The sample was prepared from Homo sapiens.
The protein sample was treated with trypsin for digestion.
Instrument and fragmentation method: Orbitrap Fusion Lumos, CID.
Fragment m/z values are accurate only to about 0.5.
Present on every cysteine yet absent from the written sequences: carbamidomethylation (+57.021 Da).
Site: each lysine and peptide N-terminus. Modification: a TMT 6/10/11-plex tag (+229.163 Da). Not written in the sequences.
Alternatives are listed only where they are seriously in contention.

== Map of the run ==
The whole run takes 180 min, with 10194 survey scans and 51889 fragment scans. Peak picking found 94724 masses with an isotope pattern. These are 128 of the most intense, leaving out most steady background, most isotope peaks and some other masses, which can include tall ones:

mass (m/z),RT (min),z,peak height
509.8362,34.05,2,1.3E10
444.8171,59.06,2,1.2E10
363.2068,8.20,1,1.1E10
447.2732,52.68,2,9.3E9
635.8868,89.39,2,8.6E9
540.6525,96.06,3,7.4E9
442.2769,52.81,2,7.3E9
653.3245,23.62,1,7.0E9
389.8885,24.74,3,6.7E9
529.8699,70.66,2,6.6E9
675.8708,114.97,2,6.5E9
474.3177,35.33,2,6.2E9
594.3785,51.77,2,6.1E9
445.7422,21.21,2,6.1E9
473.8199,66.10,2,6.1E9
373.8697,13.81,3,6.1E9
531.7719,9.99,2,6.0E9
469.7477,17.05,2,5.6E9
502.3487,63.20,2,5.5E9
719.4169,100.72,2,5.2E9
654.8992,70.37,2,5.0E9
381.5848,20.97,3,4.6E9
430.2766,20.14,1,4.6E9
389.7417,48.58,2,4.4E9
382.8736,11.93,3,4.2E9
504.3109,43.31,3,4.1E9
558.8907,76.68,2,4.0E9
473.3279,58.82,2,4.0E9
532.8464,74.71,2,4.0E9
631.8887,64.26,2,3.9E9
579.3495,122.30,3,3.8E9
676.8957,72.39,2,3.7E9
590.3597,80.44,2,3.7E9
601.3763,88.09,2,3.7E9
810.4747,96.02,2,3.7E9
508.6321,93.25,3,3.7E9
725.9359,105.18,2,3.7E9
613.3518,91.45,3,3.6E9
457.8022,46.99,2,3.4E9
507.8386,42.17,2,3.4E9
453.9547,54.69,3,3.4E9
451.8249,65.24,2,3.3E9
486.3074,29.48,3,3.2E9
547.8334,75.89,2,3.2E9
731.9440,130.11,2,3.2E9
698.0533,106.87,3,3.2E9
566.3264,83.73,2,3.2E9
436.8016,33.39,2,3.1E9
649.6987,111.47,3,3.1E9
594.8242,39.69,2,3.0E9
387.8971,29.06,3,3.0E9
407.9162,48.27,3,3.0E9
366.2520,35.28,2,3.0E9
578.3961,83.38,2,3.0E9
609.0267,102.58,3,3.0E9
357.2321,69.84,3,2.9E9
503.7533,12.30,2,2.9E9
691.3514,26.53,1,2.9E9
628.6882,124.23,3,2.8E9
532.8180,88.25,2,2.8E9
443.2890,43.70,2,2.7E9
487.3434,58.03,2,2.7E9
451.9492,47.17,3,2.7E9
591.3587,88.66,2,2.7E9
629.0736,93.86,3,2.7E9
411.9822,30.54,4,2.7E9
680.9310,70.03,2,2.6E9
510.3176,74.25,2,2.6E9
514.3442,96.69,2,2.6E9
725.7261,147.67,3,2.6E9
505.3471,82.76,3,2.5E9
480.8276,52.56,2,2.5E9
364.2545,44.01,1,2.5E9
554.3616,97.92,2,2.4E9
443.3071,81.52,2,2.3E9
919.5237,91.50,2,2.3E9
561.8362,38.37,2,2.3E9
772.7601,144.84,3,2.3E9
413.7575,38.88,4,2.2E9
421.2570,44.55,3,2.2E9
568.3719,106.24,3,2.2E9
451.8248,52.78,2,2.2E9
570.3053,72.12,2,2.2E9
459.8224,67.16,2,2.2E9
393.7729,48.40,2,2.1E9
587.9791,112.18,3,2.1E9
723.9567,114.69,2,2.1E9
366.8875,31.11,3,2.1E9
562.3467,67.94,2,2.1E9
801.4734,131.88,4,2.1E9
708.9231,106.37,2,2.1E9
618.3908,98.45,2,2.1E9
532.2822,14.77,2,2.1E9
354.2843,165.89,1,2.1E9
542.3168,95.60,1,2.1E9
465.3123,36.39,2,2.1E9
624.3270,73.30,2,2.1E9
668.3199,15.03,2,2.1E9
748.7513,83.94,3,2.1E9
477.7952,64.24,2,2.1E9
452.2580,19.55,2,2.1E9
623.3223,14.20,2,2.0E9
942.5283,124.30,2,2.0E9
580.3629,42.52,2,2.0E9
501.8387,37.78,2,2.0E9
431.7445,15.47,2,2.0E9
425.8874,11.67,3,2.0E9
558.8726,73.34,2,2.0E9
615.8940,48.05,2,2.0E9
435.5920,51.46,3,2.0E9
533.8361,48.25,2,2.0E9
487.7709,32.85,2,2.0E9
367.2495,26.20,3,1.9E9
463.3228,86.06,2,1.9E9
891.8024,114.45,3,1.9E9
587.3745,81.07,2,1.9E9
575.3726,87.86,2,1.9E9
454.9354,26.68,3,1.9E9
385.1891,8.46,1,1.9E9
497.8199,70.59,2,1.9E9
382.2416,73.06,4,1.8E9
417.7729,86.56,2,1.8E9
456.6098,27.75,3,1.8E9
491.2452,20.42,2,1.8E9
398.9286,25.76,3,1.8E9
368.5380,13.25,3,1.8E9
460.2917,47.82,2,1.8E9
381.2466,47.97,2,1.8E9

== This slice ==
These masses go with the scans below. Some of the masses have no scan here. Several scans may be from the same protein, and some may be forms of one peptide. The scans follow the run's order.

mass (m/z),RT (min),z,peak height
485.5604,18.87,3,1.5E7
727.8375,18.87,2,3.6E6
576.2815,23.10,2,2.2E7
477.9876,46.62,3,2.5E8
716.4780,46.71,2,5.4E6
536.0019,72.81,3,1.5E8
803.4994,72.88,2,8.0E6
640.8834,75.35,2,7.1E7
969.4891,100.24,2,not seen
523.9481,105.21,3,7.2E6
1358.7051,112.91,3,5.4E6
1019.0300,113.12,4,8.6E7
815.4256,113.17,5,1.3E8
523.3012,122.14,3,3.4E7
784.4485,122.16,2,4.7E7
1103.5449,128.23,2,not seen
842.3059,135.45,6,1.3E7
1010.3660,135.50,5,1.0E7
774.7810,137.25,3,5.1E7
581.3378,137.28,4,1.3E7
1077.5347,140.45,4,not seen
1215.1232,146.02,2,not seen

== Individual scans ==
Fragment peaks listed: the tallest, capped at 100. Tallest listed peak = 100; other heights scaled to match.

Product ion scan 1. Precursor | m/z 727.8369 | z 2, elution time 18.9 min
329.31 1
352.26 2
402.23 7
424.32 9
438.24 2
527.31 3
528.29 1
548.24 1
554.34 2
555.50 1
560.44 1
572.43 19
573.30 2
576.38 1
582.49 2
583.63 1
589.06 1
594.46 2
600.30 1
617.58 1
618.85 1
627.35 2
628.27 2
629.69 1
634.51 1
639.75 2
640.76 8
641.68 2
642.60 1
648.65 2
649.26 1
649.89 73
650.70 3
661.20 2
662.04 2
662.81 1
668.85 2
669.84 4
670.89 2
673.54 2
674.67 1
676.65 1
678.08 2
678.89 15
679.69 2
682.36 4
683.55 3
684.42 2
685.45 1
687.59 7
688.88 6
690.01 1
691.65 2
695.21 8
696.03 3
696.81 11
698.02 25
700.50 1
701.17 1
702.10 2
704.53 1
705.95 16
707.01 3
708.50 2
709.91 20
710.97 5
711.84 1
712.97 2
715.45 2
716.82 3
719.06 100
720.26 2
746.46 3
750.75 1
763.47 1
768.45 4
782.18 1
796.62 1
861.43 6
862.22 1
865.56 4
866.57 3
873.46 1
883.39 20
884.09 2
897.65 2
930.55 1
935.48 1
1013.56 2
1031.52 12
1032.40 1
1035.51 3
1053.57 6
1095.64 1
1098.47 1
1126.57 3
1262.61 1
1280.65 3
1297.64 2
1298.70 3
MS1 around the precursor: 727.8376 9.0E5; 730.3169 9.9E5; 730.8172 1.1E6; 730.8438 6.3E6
Match: GDTGGEDTAAPGR, carrying a sodium ion in place of a proton (+21.982 Da) at an undetermined site
Probability: 0.90
Also possible: -
From: dCTP pyrophosphatase 1 (DCTPP1, Q9H773)
Identified fragments: 719.06 is precursor-H2O 2+; 883.39 is b7; 572.43 is y6; 1031.52 is y11; 424.32 is b2; 865.56 is b7-H2O; 768.45 is b6; 1126.57 is b10; 1280.65 is b12; 866.57 is b7-H2O isotope; 573.30 is y6 isotope; 582.49 is b4; 1013.56 is y11-H2O; 1032.40 is y11 isotope

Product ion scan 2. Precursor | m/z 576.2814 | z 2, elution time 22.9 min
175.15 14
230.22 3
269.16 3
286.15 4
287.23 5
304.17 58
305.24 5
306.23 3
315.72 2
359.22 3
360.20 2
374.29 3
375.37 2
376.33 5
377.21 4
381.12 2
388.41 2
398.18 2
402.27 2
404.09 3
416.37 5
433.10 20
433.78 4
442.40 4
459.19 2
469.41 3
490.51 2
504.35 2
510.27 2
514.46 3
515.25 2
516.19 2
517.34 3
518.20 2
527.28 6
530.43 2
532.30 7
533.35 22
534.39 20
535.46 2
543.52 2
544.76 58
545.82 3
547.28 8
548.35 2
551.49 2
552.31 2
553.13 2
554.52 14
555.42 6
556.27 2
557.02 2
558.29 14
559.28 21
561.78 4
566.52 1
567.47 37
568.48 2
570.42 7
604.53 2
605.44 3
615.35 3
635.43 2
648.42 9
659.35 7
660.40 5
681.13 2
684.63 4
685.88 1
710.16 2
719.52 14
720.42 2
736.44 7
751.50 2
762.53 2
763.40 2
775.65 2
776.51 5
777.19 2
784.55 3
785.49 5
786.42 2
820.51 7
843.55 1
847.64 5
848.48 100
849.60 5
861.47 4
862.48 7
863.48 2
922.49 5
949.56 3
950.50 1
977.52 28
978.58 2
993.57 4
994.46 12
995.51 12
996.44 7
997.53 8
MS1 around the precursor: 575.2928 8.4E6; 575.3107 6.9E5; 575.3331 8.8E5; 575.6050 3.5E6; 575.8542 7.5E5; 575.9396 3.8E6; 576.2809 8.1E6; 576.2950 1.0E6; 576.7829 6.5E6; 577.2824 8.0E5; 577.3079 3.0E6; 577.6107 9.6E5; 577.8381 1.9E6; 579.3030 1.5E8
Match: GEMTAEER
Probability: 0.99
Also possible: -
From: Probable ATP-dependent RNA helicase DDX27 (DDX27, Q96GQ7)
Identified fragments: 848.48 is b6; 304.17 is y2; 567.47 is precursor-H2O 2+; 977.52 is b7; 433.10 is y3 or y7 2+; 719.52 is b5; 175.15 is y1; 648.42 is b4; 547.28 is b3; 820.51 is a6; 736.44 is y6; 416.37 is b2; 849.60 is b6 isotope; 605.44 is y5; 949.56 is a7; 504.35 is y4; 548.35 is b3 isotope; 720.42 is b5 isotope; 978.58 is b7 isotope

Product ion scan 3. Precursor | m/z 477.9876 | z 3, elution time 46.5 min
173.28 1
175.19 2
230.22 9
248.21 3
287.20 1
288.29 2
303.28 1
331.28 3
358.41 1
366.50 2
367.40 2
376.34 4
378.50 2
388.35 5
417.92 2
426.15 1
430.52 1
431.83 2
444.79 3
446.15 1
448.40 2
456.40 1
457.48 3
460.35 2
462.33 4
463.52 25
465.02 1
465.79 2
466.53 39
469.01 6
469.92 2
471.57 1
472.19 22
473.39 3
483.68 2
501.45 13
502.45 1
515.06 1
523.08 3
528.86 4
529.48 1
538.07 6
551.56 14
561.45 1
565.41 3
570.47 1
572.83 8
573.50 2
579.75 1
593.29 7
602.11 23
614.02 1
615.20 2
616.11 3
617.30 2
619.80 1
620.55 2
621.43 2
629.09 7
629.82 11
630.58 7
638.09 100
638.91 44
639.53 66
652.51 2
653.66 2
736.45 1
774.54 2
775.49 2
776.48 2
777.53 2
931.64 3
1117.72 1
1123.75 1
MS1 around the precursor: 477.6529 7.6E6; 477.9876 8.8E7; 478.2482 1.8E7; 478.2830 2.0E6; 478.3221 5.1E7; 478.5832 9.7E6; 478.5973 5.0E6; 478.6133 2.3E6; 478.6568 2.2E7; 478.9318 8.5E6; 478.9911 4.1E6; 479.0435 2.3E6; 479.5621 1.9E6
Match: TGIPTKK
Probability: 0.99
Also possible: -
From: COX assembly mitochondrial protein homolog (CMC1, Q7Z7K0)
Identified fragments: 466.53 is y4 2+; 472.19 is precursor-H2O 3+; 551.56 is y6 2+; 501.45 is b3; 388.35 is b2; 376.34 is y1; 528.86 is b6 2+; 931.64 is y4; 331.28 is b1; 523.08 is y5 2+; 417.92 is y3 2+; 502.45 is b3 isotope

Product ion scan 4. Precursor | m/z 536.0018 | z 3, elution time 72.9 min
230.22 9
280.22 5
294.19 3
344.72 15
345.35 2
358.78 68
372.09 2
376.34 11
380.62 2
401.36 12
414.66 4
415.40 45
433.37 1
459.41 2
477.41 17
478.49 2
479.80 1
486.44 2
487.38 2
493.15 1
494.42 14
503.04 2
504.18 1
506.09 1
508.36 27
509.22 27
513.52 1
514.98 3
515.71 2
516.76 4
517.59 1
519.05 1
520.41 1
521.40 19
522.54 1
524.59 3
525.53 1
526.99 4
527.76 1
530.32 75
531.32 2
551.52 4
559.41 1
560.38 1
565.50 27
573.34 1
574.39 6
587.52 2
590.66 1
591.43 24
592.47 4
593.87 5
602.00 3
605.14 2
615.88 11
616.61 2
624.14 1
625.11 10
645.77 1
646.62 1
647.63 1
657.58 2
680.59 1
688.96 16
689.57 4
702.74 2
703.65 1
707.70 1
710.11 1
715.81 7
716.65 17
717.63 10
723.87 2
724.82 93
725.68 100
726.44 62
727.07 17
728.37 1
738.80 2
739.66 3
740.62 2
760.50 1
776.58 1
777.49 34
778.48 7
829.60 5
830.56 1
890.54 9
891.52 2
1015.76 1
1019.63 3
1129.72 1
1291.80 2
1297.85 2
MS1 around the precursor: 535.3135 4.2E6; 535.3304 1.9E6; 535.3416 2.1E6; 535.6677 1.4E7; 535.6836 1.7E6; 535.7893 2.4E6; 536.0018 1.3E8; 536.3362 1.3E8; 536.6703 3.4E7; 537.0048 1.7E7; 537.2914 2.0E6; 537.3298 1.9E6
Match: KEIWNTK
Probability: 0.99
Also possible: -
From: Zinc finger MYM-type protein 3 (ZMYM3, Q14202)
Identified fragments: 530.32 is precursor-H2O 3+; 358.78 is b2 2+; 415.40 is b3 2+; 777.49 is y4; 565.50 is b5 2+; 508.36 is b4 2+; 591.43 is y3; 716.65 is b2; 477.41 is y2; 615.88 is b6 2+; 376.34 is y1; 717.63 is b2 isotope; 890.54 is y5; 778.48 is y4 isotope; 574.39 is y3-NH3; 829.60 is b3; 592.47 is y3 isotope; 294.19 is b1 2+; 1019.63 is y6; 891.52 is y5 isotope; 478.49 is y2 isotope; 830.56 is b3 isotope

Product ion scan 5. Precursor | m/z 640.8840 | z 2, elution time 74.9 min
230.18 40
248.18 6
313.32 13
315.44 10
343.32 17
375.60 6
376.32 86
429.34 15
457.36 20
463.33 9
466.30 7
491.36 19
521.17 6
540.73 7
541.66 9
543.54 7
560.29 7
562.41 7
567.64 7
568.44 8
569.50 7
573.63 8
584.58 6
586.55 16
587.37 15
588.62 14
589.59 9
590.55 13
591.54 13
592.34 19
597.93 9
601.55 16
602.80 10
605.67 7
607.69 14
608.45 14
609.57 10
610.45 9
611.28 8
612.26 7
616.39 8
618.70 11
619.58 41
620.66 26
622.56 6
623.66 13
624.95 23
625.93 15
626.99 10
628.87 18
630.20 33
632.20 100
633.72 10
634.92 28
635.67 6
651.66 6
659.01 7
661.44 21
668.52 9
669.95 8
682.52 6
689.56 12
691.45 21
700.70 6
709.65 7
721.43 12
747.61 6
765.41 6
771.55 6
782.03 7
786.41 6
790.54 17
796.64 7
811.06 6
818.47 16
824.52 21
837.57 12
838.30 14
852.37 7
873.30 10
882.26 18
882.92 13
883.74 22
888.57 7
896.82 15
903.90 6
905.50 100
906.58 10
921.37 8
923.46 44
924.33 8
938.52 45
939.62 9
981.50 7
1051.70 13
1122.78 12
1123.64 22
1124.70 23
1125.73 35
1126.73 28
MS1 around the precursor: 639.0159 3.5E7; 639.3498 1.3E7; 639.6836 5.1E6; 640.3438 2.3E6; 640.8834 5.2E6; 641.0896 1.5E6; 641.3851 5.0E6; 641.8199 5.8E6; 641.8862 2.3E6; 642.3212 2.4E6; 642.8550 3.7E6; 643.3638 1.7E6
Match: LNYAVDK
Probability: 0.99
Also possible: -
From: ESF1 homolog (ESF1, Q9H501)
Identified fragments: 632.20 is precursor-H2O 2+; 905.50 is b6; 376.32 is y1; 938.52 is y6; 661.44 is y4; 691.45 is b4; 824.52 is y5; 457.36 is b2; 491.36 is y2; 592.34 is a3; 343.32 is b1; 790.54 is b5; 429.34 is a2; 590.55 is y3; 906.58 is b6 isotope; 939.62 is y6 isotope; 888.57 is b6-NH3

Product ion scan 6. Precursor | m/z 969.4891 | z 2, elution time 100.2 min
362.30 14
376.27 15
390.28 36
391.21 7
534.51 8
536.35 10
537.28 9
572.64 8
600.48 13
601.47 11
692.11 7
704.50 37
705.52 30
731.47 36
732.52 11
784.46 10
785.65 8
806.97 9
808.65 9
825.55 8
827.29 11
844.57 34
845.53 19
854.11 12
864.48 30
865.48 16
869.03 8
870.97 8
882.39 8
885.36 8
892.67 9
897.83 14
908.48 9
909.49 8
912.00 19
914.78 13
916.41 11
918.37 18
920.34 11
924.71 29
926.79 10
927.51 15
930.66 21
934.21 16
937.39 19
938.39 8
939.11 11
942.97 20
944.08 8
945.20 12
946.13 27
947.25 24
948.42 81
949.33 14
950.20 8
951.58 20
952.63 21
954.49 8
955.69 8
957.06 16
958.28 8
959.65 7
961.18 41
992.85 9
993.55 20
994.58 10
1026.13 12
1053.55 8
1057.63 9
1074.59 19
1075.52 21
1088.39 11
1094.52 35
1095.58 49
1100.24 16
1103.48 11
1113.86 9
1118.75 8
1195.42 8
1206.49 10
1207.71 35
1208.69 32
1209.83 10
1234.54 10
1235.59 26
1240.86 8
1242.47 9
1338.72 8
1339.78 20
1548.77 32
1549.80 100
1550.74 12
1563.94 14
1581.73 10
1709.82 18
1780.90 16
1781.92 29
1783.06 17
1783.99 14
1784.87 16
Match: CPLMLTECPACK
Probability: 0.99
Also possible: -
From: TNF receptor-associated factor 2 (TRAF2, Q12933)
Identified fragments: 704.50 is y4; 731.47 is b4; 390.28 is b1; 1094.52 is y7; 1207.71 is y8; 844.57 is b5; 1208.69 is y8 isotope; 1548.77 is y11; 864.48 is y5; 993.55 is y6; 1074.59 is b7; 845.53 is b5 isotope; 865.48 is y5 isotope; 376.27 is y1; 927.51 is b6-H2O; 362.30 is a1; 600.48 is b3; 732.52 is b4 isotope; 994.58 is y6 isotope; 1234.54 is b8; 536.35 is y2; 1338.72 is y9; 391.21 is b1 isotope

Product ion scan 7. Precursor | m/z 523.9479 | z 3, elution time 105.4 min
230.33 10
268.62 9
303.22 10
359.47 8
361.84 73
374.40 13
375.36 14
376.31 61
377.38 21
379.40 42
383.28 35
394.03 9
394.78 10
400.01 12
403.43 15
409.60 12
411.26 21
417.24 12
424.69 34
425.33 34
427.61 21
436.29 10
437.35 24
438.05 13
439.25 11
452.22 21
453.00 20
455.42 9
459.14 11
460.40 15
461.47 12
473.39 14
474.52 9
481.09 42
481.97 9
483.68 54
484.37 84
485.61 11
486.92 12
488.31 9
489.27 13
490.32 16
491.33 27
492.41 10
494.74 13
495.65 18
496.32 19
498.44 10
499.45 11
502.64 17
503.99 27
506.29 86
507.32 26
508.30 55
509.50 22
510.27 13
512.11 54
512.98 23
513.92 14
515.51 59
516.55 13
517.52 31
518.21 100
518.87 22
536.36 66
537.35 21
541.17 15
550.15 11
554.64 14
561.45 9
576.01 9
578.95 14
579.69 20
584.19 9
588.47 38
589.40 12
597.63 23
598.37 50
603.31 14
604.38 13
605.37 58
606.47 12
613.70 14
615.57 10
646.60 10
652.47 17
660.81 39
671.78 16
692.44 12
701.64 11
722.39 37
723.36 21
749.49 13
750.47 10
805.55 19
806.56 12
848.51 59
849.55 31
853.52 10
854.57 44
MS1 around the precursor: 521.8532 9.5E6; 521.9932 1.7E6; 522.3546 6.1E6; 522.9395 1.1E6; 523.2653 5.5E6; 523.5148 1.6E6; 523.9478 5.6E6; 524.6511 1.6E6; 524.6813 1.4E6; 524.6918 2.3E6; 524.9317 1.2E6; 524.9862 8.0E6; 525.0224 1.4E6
Match: VYPCVWCK
Probability: 0.98
Also possible: -
From: Zinc finger MYM-type protein 3 (ZMYM3, Q14202)
Identified fragments: 536.36 is y2; 376.31 is y1; 848.51 is b5; 722.39 is y3; 424.69 is b5 2+; 849.55 is b5 isotope; 491.33 is y5 2+; 411.26 is y4 2+; 537.35 is y2 isotope; 723.36 is y3 isotope; 377.38 is y1 isotope; 375.36 is b4 2+; 749.49 is b4

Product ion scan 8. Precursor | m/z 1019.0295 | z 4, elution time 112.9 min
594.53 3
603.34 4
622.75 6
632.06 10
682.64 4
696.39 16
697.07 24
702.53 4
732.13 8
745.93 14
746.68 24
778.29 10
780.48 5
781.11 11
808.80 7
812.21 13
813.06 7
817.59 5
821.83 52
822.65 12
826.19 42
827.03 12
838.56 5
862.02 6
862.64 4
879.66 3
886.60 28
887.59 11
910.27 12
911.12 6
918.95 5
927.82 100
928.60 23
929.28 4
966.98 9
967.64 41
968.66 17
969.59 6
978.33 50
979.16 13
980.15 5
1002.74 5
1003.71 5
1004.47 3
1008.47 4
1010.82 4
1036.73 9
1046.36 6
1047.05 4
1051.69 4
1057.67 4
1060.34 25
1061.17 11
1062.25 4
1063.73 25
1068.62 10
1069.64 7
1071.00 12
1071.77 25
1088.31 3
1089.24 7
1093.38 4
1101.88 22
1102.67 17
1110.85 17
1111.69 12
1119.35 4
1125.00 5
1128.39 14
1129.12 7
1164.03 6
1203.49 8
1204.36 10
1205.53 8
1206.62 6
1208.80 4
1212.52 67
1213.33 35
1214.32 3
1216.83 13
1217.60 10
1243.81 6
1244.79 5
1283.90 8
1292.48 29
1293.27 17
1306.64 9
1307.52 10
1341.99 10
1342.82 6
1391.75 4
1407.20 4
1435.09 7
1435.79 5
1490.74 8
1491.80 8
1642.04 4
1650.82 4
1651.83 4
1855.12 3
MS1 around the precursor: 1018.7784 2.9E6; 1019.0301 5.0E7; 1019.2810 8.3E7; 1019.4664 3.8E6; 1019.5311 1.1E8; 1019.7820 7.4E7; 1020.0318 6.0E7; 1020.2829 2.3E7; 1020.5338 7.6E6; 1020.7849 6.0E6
Match: AFQYVETHGEVCPANWTPDSPTIKPSPAASK
Probability: 0.99
Also possible: -
From: Thioredoxin-dependent peroxide reductase, mitochondrial (PRDX3, P30048)
Identified fragments: 927.82 is y14 2+; 1212.52 is y19 2+; 821.83 is y12 2+; 978.33 is y15 2+; 826.19 is b12 2+; 1292.48 is y20 2+; 886.60 is y7; 1060.34 is b16 2+; 1110.85 is b17 2+; 696.39 is b10 2+; 745.93 is b11 2+; 1128.39 is y17 2+; 1216.83 is b19 2+; 910.27 is b14 2+; 1071.00 is y16 2+; 887.59 is y7 isotope; 778.29 is y11 2+; 632.06 is b9 2+; 1341.99 is y21 2+; 1068.62 is b7; 966.98 is b15 2+; 1491.80 is b11 isotope; 1490.74 is b11; 1069.64 is b7 isotope; 1243.81 is y8; 838.56 is b5; 1244.79 is y8 isotope; 702.53 is y5; 1650.82 is b12; 1651.83 is b12 isotope; 1642.04 is y12; 1391.75 is b10; 603.34 is b8 2+

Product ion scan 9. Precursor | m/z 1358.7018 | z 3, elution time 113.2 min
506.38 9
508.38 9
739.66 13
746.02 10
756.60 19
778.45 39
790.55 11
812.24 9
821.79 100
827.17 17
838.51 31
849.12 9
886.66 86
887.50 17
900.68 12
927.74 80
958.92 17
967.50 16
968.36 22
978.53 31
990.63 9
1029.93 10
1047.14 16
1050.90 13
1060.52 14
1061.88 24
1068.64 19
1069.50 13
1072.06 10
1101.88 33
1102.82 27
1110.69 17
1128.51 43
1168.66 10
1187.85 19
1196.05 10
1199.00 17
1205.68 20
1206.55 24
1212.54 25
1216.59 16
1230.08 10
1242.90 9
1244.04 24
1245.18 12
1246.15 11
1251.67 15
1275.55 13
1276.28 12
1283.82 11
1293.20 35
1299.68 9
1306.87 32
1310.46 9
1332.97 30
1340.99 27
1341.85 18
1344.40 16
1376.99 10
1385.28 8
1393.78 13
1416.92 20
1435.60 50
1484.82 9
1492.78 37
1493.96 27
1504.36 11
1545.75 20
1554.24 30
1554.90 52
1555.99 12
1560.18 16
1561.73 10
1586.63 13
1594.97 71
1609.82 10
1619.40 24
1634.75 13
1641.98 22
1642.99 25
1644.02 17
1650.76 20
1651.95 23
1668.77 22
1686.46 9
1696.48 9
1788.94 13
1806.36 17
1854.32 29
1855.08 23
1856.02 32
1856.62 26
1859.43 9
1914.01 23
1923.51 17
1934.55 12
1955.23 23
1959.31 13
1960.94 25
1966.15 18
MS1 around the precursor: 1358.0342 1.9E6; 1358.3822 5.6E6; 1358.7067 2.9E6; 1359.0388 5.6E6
Match: not identified

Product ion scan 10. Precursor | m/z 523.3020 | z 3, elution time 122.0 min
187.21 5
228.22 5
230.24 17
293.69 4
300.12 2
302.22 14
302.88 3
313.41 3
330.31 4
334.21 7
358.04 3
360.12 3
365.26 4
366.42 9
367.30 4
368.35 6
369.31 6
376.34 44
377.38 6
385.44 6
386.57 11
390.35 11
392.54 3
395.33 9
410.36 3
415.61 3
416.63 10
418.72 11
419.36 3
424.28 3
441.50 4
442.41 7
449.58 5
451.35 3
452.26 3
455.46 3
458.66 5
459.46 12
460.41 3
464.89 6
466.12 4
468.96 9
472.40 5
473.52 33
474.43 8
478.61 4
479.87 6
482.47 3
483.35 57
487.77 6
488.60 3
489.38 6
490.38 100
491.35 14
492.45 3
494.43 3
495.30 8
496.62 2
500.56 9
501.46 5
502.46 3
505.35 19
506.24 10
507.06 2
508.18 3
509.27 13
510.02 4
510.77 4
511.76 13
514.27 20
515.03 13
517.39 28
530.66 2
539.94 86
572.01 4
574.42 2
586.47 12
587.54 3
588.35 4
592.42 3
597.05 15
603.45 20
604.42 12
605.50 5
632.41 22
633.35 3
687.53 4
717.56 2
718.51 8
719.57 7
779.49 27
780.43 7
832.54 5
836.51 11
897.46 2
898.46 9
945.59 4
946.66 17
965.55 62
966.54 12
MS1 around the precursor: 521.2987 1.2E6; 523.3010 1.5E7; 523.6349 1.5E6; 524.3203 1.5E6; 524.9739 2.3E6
Match: MGTLFGELNK
Probability: 0.99
Also possible: -
From: Uncharacterized protein FAM241A (FAM241A, Q8N8J7)
Identified fragments: 490.38 is y2; 539.94 is b8 2+; 965.55 is b7; 483.35 is b7 2+; 376.34 is y1; 779.49 is b5; 632.41 is b4; 603.45 is y3; 597.05 is b9 2+; 302.22 is y3 2+; 966.54 is b7 isotope; 390.35 is b5 2+ or a2; 418.72 is b6 2+; 836.51 is b6; 395.33 is y5 2+; 468.96 is y6 2+; 780.43 is b5 isotope; 377.38 is y1 isotope; 472.40 is y2-H2O; 633.35 is b4 isotope

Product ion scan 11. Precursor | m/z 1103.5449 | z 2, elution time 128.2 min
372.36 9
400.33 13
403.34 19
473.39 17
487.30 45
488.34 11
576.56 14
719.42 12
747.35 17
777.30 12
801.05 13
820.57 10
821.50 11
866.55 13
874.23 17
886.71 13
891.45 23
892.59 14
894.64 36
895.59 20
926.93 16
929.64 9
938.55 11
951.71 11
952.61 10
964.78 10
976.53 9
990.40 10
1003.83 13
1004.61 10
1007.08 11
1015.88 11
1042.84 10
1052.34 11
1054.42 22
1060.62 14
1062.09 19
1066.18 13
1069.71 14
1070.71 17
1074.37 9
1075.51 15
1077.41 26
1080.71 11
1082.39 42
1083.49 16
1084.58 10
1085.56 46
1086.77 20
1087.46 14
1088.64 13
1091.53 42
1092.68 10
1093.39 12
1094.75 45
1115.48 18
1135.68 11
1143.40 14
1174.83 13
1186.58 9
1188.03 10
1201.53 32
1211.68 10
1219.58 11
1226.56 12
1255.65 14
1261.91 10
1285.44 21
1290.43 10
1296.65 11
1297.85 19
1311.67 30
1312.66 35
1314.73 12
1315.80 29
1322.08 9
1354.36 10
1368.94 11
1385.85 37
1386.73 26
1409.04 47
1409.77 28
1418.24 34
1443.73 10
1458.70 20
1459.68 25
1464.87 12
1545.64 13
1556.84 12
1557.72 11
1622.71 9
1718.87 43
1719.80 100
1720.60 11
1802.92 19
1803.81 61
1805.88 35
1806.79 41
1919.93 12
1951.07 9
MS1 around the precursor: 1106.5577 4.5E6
Match: GISPYFGYSIAGNMDLDR picked at isotope +1
Probability: 0.95
Also possible: -
From: Integrin alpha-6 (ITGA6, P23229)
Identified fragments: 487.30 is b3; 1718.87 is y15; 1091.53 is y10; 1806.79 is y16 isotope; 1385.85 is b11; 894.64 is b6; 1805.88 is y16; 1201.53 is b9; 1311.67 is y12; 1386.73 is b11 isotope; 891.45 is y8; 1458.70 is y13; 895.59 is b6 isotope; 403.34 is y3; 1802.92 is b15; 747.35 is b5; 892.59 is y8 isotope; 400.33 is b2; 866.55 is a6; 1556.84 is b13; 1314.73 is b10; 719.42 is a5; 1557.72 is b13 isotope; 488.34 is b3 isotope; 1296.65 is b10-H2O; 951.71 is b7; 1092.68 is y10 isotope; 372.36 is a2

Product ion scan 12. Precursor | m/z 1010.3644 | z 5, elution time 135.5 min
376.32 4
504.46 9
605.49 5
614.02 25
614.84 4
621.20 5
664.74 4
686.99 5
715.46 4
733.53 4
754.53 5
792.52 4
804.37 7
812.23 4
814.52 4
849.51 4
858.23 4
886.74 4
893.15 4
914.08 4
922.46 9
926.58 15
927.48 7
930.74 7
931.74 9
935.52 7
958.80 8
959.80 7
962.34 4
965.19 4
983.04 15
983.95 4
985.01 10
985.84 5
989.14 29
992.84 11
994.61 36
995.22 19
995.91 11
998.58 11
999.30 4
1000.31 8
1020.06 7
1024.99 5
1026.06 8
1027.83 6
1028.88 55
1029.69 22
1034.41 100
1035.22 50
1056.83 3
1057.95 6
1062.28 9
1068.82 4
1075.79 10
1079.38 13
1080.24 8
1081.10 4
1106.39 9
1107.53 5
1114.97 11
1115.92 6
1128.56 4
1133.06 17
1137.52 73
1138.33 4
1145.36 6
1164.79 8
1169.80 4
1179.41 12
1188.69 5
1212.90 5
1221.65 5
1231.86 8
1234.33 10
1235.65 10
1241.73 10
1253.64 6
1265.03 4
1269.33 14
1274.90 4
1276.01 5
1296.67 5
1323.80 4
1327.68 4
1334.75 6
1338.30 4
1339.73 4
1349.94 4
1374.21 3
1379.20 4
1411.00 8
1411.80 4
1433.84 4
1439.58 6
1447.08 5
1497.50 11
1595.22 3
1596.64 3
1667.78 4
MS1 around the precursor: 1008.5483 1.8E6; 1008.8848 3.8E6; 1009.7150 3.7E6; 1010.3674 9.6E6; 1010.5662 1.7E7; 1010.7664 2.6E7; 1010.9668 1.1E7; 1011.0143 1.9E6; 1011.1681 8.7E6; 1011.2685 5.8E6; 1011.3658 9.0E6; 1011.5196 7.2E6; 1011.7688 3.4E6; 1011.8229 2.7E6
Match: DGVLTLANNVTPAKDVPPLSETEATPVPIKDMEIAQTQK
Probability: 0.98
Also possible: -
From: Microtubule-associated protein 4 (MAP4, P27816)
Identified fragments: 1034.41 is b16 2+; 1028.88 is y14 2+; 994.61 is y23 3+; 614.02 is b10 2+; 1079.38 is y15 2+; 1114.97 is y16 2+; 985.01 is b15 2+; 504.46 is y2; 1411.00 is b23 2+; 804.37 is y5; 605.49 is y3; 1327.68 is b11; 733.53 is y4; 376.32 is y1

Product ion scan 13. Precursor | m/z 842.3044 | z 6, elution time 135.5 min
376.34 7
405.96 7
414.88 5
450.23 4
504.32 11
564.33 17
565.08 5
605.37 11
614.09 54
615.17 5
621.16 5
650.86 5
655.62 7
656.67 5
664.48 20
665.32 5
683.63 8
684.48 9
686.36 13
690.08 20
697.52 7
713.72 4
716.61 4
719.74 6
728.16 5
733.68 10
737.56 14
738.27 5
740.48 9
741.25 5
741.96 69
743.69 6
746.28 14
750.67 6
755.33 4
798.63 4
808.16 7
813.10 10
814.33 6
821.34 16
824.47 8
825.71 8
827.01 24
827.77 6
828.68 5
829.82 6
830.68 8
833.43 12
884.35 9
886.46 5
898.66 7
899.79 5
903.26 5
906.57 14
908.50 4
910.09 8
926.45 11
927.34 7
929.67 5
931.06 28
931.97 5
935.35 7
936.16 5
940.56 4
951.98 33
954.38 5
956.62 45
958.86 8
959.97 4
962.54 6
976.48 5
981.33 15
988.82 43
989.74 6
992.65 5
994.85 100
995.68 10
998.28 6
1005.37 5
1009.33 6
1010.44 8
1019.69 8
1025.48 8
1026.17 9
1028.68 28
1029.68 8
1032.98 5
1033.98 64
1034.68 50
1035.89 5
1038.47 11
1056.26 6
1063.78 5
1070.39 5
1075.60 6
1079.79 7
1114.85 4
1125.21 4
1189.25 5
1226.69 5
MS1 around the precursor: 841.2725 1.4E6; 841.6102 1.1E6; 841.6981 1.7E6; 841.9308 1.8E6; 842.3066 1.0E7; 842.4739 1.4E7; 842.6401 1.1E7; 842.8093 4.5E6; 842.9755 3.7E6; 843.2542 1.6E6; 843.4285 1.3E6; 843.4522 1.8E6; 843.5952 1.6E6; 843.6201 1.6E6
Match: DGVLTLANNVTPAKDVPPLSETEATPVPIKDMEIAQTQK picked at isotope +1
Probability: 0.40
Also possible: DGVLTLANNVTPAKDVPPLSETEATPVPIKDMEIAQ[+0.9840]TQK 0.20; anything else 0.40
Deamidation and a 13C precursor both add about 1 Da.
From: Microtubule-associated protein 4 (MAP4, P27816), if the peptide is right
Identified fragments (best match): 994.85 is y23 3+; 1033.98 is b16 2+; 614.09 is b10 2+ or b4; 1028.68 is y14 2+ or y7-H2O; 664.48 is b11 2+; 605.37 is y3; 504.32 is y2; 376.34 is y1; 1226.69 is b10

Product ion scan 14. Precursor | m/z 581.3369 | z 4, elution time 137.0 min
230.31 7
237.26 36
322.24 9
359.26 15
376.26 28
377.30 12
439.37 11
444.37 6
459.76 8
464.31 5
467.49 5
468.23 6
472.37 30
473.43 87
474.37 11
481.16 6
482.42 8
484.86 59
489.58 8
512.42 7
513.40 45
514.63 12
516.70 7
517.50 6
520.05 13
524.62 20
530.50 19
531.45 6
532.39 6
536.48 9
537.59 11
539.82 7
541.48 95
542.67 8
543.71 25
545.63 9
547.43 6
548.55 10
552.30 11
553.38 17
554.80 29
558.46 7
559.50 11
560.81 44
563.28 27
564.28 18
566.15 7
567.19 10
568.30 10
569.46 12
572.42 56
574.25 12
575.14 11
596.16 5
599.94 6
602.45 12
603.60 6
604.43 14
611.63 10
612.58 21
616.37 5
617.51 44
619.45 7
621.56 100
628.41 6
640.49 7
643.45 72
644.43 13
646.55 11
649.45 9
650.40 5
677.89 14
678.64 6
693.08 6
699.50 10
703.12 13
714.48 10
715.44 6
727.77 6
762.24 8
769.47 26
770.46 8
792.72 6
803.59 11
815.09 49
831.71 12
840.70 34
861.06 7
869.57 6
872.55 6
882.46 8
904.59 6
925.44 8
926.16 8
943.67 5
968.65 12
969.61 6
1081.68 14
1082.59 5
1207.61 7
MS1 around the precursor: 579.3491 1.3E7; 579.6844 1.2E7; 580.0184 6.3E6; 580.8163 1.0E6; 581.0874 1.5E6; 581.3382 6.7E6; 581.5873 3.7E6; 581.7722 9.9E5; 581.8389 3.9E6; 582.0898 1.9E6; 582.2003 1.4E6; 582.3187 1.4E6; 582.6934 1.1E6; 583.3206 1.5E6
Match: VNSLPEVLPILNSDEPK
Probability: 0.99
Also possible: -
From: Integrin alpha-6 (ITGA6, P23229)
Identified fragments: 621.56 is y9 2+; 541.48 is b8 2+; 473.43 is y2; 643.45 is b4; 484.86 is b7 2+; 513.40 is b3-NH3; 237.26 is y2 2+; 840.70 is y13 2+; 376.26 is y1; 530.50 is b3; 359.26 is y1-NH3 or y4 2+; 1081.68 is b8; 677.89 is y10 2+; 644.43 is b4 isotope; 703.12 is b11 2+; 602.45 is y3; 968.65 is b7; 646.55 is b10 2+; 803.59 is b13 2+; 474.37 is y2 isotope; 699.50 is y4-H2O; 925.44 is b15 2+; 512.42 is b3-H2O; 861.06 is b14 2+; 531.45 is b3 isotope; 603.60 is y3 isotope; 727.77 is y11 2+; 869.57 is b6; 969.61 is b7 isotope; 1082.59 is b8 isotope

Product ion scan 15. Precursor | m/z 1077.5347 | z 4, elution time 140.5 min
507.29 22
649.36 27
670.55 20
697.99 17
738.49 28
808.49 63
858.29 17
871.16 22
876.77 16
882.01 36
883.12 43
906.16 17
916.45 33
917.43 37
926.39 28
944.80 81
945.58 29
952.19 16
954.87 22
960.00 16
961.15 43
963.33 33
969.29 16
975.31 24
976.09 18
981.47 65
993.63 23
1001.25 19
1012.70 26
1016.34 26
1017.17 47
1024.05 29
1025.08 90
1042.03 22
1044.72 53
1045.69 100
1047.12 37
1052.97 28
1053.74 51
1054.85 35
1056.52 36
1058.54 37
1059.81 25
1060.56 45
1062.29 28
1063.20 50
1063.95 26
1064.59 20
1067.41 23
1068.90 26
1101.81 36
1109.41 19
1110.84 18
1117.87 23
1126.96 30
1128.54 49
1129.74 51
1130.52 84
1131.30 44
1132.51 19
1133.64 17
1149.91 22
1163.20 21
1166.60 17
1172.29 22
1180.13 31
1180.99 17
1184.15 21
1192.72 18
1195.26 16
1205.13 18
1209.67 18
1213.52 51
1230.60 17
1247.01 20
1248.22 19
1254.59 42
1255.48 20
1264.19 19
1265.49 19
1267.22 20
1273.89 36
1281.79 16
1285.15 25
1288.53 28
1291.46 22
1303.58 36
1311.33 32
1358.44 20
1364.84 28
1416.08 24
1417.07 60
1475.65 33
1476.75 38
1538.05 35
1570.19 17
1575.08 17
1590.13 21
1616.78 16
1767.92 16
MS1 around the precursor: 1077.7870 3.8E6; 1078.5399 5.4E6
Match: QVINEGEEPENFFWVGIGAQKPYDDDAEYMK picked at isotope +1
Probability: 0.45
Also possible: QVINEGEEPENFFWVGIGAQ[+0.9840]KPYDDDAEYMK 0.25; anything else 0.30
Deamidation and a 13C precursor both add about 1 Da.
From: Protein flightless-1 homolog (FLII, Q13045), if the peptide is right
Identified fragments (best match): 1130.52 is y16 2+; 981.47 is b7-H2O or y12 2+; 1128.54 is b8; 1060.56 is y23 3+; 1476.75 is y21 2+; 1101.81 is y15 2+; 1475.65 is y10; 738.49 is y10 2+; 1052.97 is b16 2+; 507.29 is y2; 1590.13 is y23 2+; 670.55 is y3; 1109.41 is b17 2+

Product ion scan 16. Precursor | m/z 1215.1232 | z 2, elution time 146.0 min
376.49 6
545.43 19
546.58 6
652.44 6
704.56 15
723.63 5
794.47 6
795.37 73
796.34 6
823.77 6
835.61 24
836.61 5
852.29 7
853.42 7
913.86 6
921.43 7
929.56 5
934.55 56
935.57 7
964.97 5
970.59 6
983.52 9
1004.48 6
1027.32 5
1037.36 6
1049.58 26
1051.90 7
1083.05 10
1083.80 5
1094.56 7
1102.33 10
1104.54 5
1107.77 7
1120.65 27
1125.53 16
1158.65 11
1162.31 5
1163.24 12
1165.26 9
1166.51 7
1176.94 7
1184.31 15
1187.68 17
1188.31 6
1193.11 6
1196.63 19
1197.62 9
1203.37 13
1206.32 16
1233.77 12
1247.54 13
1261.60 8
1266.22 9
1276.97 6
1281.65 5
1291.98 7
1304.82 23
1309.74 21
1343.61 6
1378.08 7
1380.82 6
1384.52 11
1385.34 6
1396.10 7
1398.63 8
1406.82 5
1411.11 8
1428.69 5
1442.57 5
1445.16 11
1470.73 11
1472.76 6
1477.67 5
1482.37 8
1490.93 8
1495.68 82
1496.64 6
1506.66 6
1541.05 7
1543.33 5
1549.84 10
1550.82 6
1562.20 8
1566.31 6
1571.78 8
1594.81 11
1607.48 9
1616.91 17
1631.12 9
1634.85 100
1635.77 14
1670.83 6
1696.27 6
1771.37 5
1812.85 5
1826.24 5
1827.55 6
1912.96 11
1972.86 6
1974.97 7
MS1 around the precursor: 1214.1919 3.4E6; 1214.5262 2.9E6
Match: EGTYDGSWALADVMSQLK
Probability: 0.99
Also possible: -
From: Probable ATP-dependent RNA helicase DDX27 (DDX27, Q96GQ7)
Identified fragments: 1634.85 is y13; 1495.68 is b12; 795.37 is b5; 934.55 is y6; 1120.65 is y8; 1049.58 is y7; 835.61 is y5; 1304.82 is y10; 1309.74 is b10; 1196.63 is b9; 1616.91 is y13-H2O; 1125.53 is b8; 1206.32 is precursor-H2O 2+; 704.56 is y4; 1635.77 is y13 isotope; 1233.77 is y9; 1594.81 is b13; 1912.96 is y15; 1197.62 is b9 isotope; 1490.93 is y11; 935.57 is y6 isotope; 921.43 is b7-H2O; 852.29 is b6; 1380.82 is b11; 652.44 is a4; 1472.76 is y11-H2O; 1496.64 is b12 isotope; 796.34 is b5 isotope; 1812.85 is b15; 836.61 is y5 isotope; 1281.65 is a10; 1477.67 is b12-H2O

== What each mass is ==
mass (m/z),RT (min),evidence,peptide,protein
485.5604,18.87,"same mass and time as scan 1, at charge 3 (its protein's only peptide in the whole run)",GDTGGEDTAAPGR with a sodium ion in place of a proton (+21.982 Da) (unlocalised),DCTPP1 (rests on one peptide)
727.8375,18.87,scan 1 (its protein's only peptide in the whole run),"GDTGGEDTAAPGR and a sodium ion in place of a proton (+21.982 Da), position not fixed by the fragments",DCTPP1 (rests on one peptide)
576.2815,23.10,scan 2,GEMTAEER,DDX27
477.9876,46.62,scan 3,TGIPTKK,CMC1
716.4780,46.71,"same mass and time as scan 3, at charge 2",TGIPTKK,CMC1
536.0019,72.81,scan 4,KEIWNTK,ZMYM3
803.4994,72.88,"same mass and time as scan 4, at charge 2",KEIWNTK,ZMYM3
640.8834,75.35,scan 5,LNYAVDK,ESF1
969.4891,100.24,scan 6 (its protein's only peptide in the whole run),CPLMLTECPACK,TRAF2 (rests on one peptide)
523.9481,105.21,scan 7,VYPCVWCK,ZMYM3
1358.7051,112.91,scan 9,unassigned,-
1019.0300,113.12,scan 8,AFQYVETHGEVCPANWTPDSPTIKPSPAASK,PRDX3
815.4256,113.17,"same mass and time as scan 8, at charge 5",AFQYVETHGEVCPANWTPDSPTIKPSPAASK,PRDX3
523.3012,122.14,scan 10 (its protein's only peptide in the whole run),MGTLFGELNK,FAM241A (rests on one peptide)
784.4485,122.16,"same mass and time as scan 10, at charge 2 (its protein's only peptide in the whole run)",MGTLFGELNK,FAM241A (rests on one peptide)
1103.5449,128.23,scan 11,GISPYFGYSIAGNMDLDR picked at isotope +1,ITGA6
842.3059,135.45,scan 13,DGVLTLANNVTPAKDVPPLSETEATPVPIKDMEIAQTQK picked at isotope +1 (only a guess),"MAP4, if the peptide is right"
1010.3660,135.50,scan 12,DGVLTLANNVTPAKDVPPLSETEATPVPIKDMEIAQTQK,MAP4
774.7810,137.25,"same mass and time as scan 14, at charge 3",VNSLPEVLPILNSDEPK,ITGA6
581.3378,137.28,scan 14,VNSLPEVLPILNSDEPK,ITGA6
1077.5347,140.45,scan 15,QVINEGEEPENFFWVGIGAQKPYDDDAEYMK picked at isotope +1 (only a guess),"FLII, if the peptide is right"
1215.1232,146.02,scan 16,EGTYDGSWALADVMSQLK,DDX27

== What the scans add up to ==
- Scans 2 and 16: 2 peptides of Probable ATP-dependent RNA helicase DDX27 (DDX27, Q96GQ7). These scans cover residues 61-78 and 661-668 of its 765 residues.
- Scans 4 and 7: 2 peptides of Zinc finger MYM-type protein 3 (ZMYM3, Q14202). These scans cover residues 358-364 and 495-502 of its 1370 residues.
- Scans 11 and 14: 2 peptides of Integrin alpha-6 (ITGA6, P23229). These scans cover residues 466-483 and 636-652 of its 1130 residues.